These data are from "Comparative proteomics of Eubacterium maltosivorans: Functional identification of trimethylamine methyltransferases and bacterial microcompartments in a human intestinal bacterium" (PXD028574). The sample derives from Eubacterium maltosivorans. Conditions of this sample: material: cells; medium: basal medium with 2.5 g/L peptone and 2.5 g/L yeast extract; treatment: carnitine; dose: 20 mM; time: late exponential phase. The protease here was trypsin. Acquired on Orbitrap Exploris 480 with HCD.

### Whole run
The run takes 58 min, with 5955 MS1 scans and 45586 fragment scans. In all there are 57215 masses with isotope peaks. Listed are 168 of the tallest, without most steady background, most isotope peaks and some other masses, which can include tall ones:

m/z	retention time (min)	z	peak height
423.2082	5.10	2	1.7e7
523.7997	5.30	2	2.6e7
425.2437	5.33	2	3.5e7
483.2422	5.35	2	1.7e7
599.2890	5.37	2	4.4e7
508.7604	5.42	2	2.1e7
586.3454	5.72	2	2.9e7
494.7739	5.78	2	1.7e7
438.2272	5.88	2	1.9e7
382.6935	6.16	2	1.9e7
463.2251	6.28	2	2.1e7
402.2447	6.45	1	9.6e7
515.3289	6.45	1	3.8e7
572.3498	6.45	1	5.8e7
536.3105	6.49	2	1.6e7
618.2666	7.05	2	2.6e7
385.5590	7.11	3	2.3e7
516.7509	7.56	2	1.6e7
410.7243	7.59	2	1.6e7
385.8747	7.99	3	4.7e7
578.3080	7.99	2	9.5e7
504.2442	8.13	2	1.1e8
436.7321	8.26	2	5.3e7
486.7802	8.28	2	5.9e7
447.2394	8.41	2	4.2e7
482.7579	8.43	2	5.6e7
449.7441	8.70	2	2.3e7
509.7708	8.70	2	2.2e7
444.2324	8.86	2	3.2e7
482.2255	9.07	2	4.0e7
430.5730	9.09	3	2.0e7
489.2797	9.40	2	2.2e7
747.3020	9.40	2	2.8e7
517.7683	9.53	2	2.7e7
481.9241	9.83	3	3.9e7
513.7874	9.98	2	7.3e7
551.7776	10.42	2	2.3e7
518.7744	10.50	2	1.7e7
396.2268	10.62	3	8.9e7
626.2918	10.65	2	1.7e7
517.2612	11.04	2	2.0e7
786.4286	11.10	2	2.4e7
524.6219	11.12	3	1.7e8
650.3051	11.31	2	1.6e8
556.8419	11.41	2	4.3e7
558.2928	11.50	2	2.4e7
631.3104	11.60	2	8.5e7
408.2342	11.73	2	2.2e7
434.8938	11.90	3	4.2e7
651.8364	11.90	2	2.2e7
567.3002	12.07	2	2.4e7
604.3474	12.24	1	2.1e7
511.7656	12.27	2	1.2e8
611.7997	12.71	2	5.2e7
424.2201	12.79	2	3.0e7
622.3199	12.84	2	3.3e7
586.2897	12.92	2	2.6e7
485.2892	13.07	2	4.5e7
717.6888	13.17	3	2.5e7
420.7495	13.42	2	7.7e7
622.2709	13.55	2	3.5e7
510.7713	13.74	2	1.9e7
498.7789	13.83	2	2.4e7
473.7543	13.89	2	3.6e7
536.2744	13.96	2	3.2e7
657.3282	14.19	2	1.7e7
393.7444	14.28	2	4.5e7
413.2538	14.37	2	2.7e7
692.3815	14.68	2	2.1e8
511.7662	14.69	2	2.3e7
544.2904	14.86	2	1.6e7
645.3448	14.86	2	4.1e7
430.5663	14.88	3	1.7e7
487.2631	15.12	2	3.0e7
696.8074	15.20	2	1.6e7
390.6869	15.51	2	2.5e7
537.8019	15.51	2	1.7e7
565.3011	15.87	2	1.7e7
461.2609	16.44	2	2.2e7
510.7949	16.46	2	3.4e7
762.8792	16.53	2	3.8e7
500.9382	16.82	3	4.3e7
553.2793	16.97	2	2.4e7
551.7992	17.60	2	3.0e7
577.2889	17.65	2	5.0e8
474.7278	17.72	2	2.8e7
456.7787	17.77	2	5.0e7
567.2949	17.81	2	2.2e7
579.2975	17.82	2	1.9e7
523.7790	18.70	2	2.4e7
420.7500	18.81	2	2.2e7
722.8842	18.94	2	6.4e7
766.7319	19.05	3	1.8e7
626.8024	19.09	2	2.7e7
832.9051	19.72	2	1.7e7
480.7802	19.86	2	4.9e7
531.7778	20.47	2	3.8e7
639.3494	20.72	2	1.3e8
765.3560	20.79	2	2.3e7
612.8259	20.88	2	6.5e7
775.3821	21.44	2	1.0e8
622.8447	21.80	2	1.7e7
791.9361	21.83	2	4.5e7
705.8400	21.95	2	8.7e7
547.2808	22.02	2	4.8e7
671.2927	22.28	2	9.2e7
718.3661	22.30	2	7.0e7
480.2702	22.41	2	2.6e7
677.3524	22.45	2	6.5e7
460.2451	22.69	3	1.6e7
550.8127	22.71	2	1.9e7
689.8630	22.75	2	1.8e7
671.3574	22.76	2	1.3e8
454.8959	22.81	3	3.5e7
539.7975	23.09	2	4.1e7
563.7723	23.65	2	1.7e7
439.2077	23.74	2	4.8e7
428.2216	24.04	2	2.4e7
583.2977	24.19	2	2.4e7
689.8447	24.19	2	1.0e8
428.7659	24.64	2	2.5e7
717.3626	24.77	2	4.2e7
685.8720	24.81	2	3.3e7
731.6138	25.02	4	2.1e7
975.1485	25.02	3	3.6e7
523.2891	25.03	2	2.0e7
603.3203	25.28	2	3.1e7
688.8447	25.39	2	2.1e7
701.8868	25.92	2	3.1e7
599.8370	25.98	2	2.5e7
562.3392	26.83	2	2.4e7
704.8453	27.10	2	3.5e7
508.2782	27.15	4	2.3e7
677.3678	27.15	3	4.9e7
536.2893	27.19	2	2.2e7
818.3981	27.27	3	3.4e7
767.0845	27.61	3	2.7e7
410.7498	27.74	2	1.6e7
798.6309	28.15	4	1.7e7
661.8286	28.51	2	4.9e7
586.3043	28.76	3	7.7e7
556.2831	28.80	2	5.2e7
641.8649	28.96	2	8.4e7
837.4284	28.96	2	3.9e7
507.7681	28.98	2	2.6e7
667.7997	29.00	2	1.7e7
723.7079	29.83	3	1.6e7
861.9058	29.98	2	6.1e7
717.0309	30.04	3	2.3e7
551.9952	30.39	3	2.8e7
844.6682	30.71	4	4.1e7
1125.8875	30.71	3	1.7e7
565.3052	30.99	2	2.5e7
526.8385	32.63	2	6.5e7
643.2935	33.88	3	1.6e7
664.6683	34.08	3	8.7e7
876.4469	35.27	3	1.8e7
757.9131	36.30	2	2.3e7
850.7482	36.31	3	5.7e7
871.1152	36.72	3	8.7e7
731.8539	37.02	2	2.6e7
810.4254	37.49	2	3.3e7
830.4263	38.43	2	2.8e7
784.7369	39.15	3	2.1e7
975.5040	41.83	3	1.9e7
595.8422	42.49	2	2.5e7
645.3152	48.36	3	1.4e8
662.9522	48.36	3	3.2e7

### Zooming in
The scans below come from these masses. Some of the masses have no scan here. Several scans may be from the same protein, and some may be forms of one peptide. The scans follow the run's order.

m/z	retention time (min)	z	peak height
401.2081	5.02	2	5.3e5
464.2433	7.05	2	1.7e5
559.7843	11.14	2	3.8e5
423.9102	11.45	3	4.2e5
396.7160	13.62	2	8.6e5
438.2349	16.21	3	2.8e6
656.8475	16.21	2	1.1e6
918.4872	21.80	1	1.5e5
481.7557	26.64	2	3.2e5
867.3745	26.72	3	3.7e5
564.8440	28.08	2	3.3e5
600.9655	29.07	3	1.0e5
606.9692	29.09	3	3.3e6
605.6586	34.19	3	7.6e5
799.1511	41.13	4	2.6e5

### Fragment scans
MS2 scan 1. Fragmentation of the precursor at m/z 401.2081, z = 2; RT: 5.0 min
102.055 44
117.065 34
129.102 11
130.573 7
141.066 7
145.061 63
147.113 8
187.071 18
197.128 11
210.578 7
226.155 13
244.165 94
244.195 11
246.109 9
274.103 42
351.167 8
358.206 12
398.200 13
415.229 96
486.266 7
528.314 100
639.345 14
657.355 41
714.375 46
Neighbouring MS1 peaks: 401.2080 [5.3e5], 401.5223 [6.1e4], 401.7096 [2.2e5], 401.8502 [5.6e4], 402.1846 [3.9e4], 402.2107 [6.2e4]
Fragment matches:
* 528.314 = y5
* 415.229 = y4
* 244.165 = y2
* 145.061 = b2
* 714.375 = y7
* 102.055 = Imm-E
* 274.103 = b3
* 657.355 = y6
* 117.065 = a2
* 187.071 = int. GE
* 639.345 = y6-18
* 226.155 = y2-18
* 398.200 = y4-17
* 358.206 = y3
* 129.102 = y1-18
* 246.109 = a3
* 147.113 = y1
Likeliest peptide: SGELGNPK
How sure: 0.99
Source protein: 2-oxoacid:acceptor oxidoreductase subunit alpha (CPZ25_016880, A0A4P9CBB2)

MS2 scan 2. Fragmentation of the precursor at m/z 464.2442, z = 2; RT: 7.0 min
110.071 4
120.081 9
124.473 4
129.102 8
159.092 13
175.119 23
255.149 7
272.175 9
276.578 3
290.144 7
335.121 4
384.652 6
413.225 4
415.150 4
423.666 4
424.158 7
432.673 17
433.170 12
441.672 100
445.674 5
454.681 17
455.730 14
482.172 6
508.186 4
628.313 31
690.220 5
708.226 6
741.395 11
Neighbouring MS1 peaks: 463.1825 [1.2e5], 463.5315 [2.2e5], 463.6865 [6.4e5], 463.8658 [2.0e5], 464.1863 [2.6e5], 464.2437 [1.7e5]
Fragment matches:
* 628.313 = y5
* 175.119 = y1
* 455.730 = prec-17^2+
* 159.092 = Imm-W
* 741.395 = y6
* 272.175 = a2
* 413.225 = y3
* 110.071 = Imm-H
Likeliest peptide: WLSQHTR
How sure: 0.98
Source protein: PLP-dependent transferase (CPZ25_018575, A0A4P9CCD2)

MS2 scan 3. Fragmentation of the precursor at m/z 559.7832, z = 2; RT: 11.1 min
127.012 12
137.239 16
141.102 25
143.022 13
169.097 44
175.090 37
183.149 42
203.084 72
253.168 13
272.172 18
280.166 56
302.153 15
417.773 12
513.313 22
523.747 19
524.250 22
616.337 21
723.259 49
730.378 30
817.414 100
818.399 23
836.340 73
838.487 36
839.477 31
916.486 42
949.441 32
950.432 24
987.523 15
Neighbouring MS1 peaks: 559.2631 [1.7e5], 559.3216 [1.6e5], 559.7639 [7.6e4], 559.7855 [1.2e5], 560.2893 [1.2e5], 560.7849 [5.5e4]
Fragment matches:
* 817.414 = y8
* 203.084 = b2
* 280.166 = y5^2+
* 916.486 = y9
* 175.090 = a2
* 730.378 = y7
* 616.337 = y6
* 272.172 = y2
* 302.153 = b3
* 987.523 = y10
Likeliest peptide: MAVSNGSSIPR
How sure: 0.99
Source protein: Methylenetetrahydrofolate reductase (CPZ25_004245, A0A4P9C5J5)

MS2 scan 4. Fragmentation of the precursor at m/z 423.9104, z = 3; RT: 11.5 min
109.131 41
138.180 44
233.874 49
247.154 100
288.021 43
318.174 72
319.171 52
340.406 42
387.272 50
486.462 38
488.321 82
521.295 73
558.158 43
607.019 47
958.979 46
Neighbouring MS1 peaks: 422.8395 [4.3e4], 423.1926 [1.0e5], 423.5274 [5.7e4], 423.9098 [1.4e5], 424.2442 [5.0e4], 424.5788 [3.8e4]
Fragment matches:
* 488.321 = y4
* 521.295 = b5
* 318.174 = b6^2+
* 387.272 = y3
Likeliest peptide: IRGGHNFTLVR
How sure: 0.90
Source protein: 2-oxoacid:acceptor oxidoreductase subunit alpha (CPZ25_016880, A0A4P9CBB2)

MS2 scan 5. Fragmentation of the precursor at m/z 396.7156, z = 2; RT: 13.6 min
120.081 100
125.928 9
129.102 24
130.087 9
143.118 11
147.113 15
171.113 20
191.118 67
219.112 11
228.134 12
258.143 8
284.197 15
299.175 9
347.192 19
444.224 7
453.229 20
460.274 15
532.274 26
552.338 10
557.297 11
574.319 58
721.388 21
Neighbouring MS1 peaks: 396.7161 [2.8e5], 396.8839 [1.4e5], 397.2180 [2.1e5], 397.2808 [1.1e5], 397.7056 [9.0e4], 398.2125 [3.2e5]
Fragment matches:
* 120.081 = Imm-F
* 191.118 = a2
* 574.319 = y5
* 129.102 = y1-18
* 721.388 = y6
* 347.192 = y3
* 147.113 = y1
* 460.274 = y4
* 228.134 = int. NL
* 557.297 = y5-17
* 219.112 = b2
* 130.087 = y1-17
* 258.143 = y2-18
Likeliest peptide: AFNLAEK
How sure: 0.98
Source protein: 2-oxoacid:acceptor oxidoreductase subunit alpha (CPZ25_016880, A0A4P9CBB2)

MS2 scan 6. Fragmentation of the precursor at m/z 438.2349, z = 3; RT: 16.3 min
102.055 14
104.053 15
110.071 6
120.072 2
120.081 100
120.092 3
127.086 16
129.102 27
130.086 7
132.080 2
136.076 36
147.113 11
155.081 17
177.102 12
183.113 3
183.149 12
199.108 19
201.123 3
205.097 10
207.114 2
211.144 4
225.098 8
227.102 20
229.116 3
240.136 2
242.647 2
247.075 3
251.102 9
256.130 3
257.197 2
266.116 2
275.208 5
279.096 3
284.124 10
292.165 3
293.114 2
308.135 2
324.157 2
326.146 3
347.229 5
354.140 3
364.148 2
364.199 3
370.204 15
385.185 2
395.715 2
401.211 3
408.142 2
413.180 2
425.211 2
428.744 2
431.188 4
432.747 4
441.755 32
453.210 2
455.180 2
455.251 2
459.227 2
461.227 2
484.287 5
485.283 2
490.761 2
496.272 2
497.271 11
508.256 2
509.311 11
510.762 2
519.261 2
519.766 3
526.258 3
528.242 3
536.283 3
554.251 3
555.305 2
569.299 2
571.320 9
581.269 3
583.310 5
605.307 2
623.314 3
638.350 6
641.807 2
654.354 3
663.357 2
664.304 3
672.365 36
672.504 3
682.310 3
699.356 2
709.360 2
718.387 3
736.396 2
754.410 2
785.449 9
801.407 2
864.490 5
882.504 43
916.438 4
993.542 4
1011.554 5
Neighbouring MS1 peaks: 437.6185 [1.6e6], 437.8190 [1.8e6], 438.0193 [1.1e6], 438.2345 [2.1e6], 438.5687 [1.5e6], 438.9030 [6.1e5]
Fragment matches:
* 120.081 = Imm-F
* 882.504 = y8
* 672.365 = y6
* 441.755 = y8^2+
* 129.102 = y1-18
* 227.102 = int. PE
* 199.108 = int. PE-28
* 155.081 = int. GP
* 127.086 = int. GP-28
* 370.204 = y10^3+
* 102.055 = Imm-E
* 183.149 = int. PI-28
* 177.102 = a2
* 497.271 = y9-18^2+
* 147.113 = y1
* 205.097 = b2
* 284.124 = int. GPE
* 785.449 = y7
* 571.320 = y5
* 225.098 = int. SH
* 130.086 = y1-17
* 110.071 = Imm-H
* 347.229 = y3
* 1011.554 = y9
* 864.490 = y8-18
* 484.287 = y4
* 583.310 = y11^2+
* 211.144 = int. PI
* 993.542 = y9-18
* 431.188 = b4
* 432.747 = y8-18^2+
* 201.123 = int. SL
* 528.242 = b5
* 654.354 = y6-18
* 623.314 = b6-18
* 536.283 = int. PITSH
* 183.113 = int. SL-18
* 425.211 = int. SHSL
* 413.180 = b4-18
* 242.647 = y4^2+
* 324.157 = int. PEP
Likeliest peptide: FGPEPITSHSLK
How sure: 0.99
Source protein: 2-oxoacid:acceptor oxidoreductase subunit alpha (CPZ25_016880, A0A4P9CBB2)
Likely co-fragmented peptide: TSHEVQKVEVMDYEAYKK [z=5] - y2 275.208, b3 326.146, y4 509.311, y5 638.350, y7 916.438

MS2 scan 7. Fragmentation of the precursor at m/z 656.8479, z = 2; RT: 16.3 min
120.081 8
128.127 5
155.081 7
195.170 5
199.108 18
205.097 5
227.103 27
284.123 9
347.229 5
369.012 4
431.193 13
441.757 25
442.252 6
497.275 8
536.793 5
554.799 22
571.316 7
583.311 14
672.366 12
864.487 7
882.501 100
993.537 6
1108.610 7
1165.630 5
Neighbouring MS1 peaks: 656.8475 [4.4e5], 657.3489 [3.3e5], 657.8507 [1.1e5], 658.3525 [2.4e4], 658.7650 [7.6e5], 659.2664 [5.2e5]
The same neutral mass as scan 6, at another charge and at about the same time. The peaks in common include that scan's b2, b4, y3, y5, y6, y8, y8^2+ and y11^2+.
Fragment matches:
* 882.501 = y8
* 227.103 = int. PE
* 441.757 = y8^2+
* 554.799 = y10^2+
* 199.108 = int. PE-28
* 583.311 = y11^2+
* 431.193 = b4
* 672.366 = y6
* 284.123 = int. GPE
* 497.275 = y9-18^2+
* 120.081 = Imm-F
* 1108.610 = y10
* 155.081 = int. GP
* 571.316 = y5
* 864.487 = y8-18
* 993.537 = y9-18
* 1165.630 = y11
* 205.097 = b2
* 347.229 = y3
Likeliest peptide: FGPEPITSHSLK
How sure: 0.99
Source protein: 2-oxoacid:acceptor oxidoreductase subunit alpha (CPZ25_016880, A0A4P9CBB2)

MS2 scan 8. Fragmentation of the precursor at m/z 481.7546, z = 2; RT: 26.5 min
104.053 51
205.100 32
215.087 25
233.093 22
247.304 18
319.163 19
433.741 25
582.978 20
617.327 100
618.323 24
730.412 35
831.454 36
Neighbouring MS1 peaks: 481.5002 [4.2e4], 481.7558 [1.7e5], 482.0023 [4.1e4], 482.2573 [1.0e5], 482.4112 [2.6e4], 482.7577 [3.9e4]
Fragment matches:
* 617.327 = y5
* 104.053 = Imm-M
* 831.454 = y7
* 730.412 = y6
* 205.100 = a2
* 215.087 = b2-18
* 233.093 = b2
Likeliest peptide: MTIPEIMK
How sure: 0.90
Source protein: Methylenetetrahydrofolate reductase (CPZ25_004245, A0A4P9C5J5)

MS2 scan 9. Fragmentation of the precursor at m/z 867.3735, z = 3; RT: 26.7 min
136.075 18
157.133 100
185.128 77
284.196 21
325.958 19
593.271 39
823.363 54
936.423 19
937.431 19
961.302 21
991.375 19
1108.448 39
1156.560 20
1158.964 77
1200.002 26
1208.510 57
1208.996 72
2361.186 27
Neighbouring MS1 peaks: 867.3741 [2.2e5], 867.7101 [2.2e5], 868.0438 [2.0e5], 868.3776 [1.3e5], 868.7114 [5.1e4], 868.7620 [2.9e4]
Fragment matches:
* 157.133 = a2
* 1158.964 = y20^2+
* 185.128 = b2
* 1208.510 = y21^2+
* 823.363 = y7
* 1108.448 = y19^2+
* 593.271 = y5
* 1200.002 = y21-17^2+
* 284.196 = b3
* 136.075 = Imm-Y
Likeliest peptide: AIVTTDSDEHDEMGYITESAEMR
How sure: 0.60
Source protein: 2-oxoacid:acceptor oxidoreductase subunit alpha (CPZ25_016880, A0A4P9CBB2), if the peptide is right

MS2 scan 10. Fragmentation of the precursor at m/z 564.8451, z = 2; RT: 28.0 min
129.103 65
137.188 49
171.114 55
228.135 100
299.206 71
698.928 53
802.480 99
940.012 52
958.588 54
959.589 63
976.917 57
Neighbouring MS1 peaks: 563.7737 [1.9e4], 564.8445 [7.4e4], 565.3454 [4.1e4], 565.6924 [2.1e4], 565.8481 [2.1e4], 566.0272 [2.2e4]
Fragment matches:
* 228.135 = b3
* 802.480 = y8
* 129.103 = y1-18
* 959.589 = y10 iso1
* 171.114 = b2
* 958.588 = y10
Likeliest peptide: VAGVIAMGAVLK
How sure: 0.90
Source protein: 2-oxoacid:acceptor oxidoreductase subunit alpha (CPZ25_016880, A0A4P9CBB2)

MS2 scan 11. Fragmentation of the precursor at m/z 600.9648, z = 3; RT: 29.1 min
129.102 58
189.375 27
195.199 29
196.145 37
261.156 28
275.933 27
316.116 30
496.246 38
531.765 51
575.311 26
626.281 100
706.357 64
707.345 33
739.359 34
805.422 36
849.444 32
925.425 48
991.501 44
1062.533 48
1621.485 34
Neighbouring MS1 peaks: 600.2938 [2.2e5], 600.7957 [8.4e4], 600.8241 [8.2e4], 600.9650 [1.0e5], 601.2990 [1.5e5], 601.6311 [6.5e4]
Fragment matches:
* 626.281 = b6
* 706.357 = y6
* 129.102 = y1-18
* 531.765 = y10^2+
* 925.425 = b9
* 1062.533 = y10
* 991.501 = y9
* 496.246 = y9^2+
* 805.422 = y7
* 739.359 = b7
* 261.156 = y2
* 575.311 = y5
Likeliest peptide: QLSGE(-18.01)EIADAVMKGENK
How sure: 0.30
Other possibilities: QLSGEE(-18.01)IADAVMKGENK (prob. 0.30); QLS(-18.01)GEEIADAVMKGENK (prob. 0.25)
Localization is not certain.
Source protein: 2-oxoacid:acceptor oxidoreductase subunit alpha (CPZ25_016880, A0A4P9CBB2)

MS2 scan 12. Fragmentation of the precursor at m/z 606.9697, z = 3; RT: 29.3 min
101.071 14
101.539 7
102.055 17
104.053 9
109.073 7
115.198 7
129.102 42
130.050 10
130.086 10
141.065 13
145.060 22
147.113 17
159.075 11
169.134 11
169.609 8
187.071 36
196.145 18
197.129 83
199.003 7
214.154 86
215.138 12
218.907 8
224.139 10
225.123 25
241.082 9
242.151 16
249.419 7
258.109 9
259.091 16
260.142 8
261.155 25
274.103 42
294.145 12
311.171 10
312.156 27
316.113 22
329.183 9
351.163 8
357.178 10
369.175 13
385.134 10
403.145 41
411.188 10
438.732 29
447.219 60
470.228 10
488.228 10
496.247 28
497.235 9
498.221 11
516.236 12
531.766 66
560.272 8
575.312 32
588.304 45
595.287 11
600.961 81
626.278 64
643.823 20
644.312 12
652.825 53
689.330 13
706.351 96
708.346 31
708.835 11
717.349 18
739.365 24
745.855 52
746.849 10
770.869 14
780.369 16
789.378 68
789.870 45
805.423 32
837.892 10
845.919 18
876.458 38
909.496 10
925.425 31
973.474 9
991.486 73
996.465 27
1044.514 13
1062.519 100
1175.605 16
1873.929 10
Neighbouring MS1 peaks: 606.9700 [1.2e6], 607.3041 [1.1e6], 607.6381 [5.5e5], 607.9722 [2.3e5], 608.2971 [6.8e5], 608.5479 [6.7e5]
Fragment matches:
* 1062.519 = y10
* 706.351 = y6
* 214.154 = a2
* 600.961 = prec-18^3+
* 991.486 = y9
* 789.378 = y15^2+
* 531.766 = y10^2+
* 626.278 = b6-18
* 447.219 = y4
* 652.825 = y12^2+
* 745.855 = y14^2+
* 588.304 = y11^2+
* 129.102 = y1-18
* 274.103 = int. SGE
* 403.145 = int. SGEE
* 876.458 = y8
* 187.071 = int. GE
* 805.423 = y7
* 575.312 = y5
* 925.425 = b9-18
* 708.346 = y13-18^2+
* 438.732 = y8^2+
* 496.247 = y9^2+
* 312.156 = b3-17
* 996.465 = b10-18
* 261.155 = y2
* 225.123 = b2-17
* 739.365 = b7-18
* 145.060 = int. SG
* 316.113 = int. GEE
* 643.823 = y12-18^2+
* 845.919 = y16^2+
* 717.349 = y13^2+
* 102.055 = Imm-E
* 147.113 = y1
* 259.091 = int. EE
* 1175.605 = y11
* 780.369 = y15-18^2+
* 242.151 = b2
* 101.071 = a1
* 770.869 = b15-18^2+
* 1044.514 = y10-18
* 369.175 = b4-17
* 689.330 = y6-17
* 644.312 = y12-17^2+
* 708.835 = y13-17^2+
* 159.075 = int. GE-28
* 498.221 = b5-17
* 224.139 = b2-18
* 130.086 = y1-17
* 311.171 = b3-18
* 357.178 = int. ADAV
* 497.235 = b5-18
* 258.109 = int. ADA
* 241.082 = int. EE-18
* 104.053 = Imm-M
* 973.474 = y9-18
* 329.183 = b3
* 260.142 = int. MK
Likeliest peptide: QLSGEEIADAVMKGENK
How sure: 0.99
Source protein: 2-oxoacid:acceptor oxidoreductase subunit alpha (CPZ25_016880, A0A4P9CBB2)

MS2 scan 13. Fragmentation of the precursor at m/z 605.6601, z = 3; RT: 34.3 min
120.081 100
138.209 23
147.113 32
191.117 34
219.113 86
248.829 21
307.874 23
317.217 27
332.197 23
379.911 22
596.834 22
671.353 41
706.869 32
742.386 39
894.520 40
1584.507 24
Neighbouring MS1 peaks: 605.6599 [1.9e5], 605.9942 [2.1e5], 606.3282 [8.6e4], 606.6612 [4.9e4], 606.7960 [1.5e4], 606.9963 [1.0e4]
Fragment matches:
* 120.081 = Imm-F
* 219.113 = b2
* 671.353 = y13^2+
* 894.520 = y8
* 742.386 = y15^2+
* 191.117 = a2
* 147.113 = y1
* 706.869 = y14^2+
* 317.217 = y3
* 332.197 = b3
Likeliest peptide: FAIAAGAGDFPHMVIAVK
How sure: 0.90
Source protein: 2-oxoacid:acceptor oxidoreductase subunit alpha (CPZ25_016880, A0A4P9CBB2)

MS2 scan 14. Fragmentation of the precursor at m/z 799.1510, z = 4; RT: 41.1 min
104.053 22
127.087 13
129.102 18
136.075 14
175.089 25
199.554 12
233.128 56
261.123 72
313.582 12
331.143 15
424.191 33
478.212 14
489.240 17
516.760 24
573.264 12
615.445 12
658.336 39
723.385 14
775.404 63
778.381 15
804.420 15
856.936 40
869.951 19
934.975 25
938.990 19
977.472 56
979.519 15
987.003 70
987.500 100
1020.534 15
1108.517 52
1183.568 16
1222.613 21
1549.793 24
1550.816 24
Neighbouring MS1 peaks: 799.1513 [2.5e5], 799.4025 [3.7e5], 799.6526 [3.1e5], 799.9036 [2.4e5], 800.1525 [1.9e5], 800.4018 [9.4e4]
Fragment matches: none made
Likeliest peptide: no confident match

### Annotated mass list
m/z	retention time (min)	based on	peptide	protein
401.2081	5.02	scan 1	SGELGNPK	2-oxoacid:acceptor oxidoreductase subunit alpha (A0A4P9CBB2)
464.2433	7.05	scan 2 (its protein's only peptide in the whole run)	WLSQHTR	PLP-dependent transferase (A0A4P9CCD2) (rests on one peptide)
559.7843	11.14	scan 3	MAVSNGSSIPR	Methylenetetrahydrofolate reductase (A0A4P9C5J5)
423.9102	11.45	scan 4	IRGGHNFTLVR	2-oxoacid:acceptor oxidoreductase subunit alpha (A0A4P9CBB2)
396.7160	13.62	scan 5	AFNLAEK	2-oxoacid:acceptor oxidoreductase subunit alpha (A0A4P9CBB2)
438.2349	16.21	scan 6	FGPEPITSHSLK	2-oxoacid:acceptor oxidoreductase subunit alpha (A0A4P9CBB2)
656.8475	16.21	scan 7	FGPEPITSHSLK	2-oxoacid:acceptor oxidoreductase subunit alpha (A0A4P9CBB2)
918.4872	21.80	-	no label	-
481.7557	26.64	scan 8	MTIPEIMK	Methylenetetrahydrofolate reductase (A0A4P9C5J5)
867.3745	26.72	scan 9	AIVTTDSDEHDEMGYITESAEMR (uncertain)	2-oxoacid:acceptor oxidoreductase subunit alpha (A0A4P9CBB2), if the peptide is right
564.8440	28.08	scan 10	VAGVIAMGAVLK	2-oxoacid:acceptor oxidoreductase subunit alpha (A0A4P9CBB2)
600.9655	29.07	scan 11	QLSGE(-18.01)EIADAVMKGENK (site uncertain)	2-oxoacid:acceptor oxidoreductase subunit alpha (A0A4P9CBB2)
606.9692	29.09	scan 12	QLSGEEIADAVMKGENK	2-oxoacid:acceptor oxidoreductase subunit alpha (A0A4P9CBB2)
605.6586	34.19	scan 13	FAIAAGAGDFPHMVIAVK	2-oxoacid:acceptor oxidoreductase subunit alpha (A0A4P9CBB2)
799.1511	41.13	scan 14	no label	-

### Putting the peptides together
- Scans 1, 4, 5, 6, 7, 10, 11, 12 and 13: 7 peptides of 2-oxoacid:acceptor oxidoreductase subunit alpha (CPZ25_016880, A0A4P9CBB2). These scans cover residues 42-64, 111-130, 301-318, 330-336 and 541-557 of its 557 residues. Scan 9 may belong here too.
- Scans 3 and 8: 2 peptides of Methylenetetrahydrofolate reductase (CPZ25_004245, A0A4P9C5J5). These scans cover residues 1-8 and 215-225 of its 285 residues.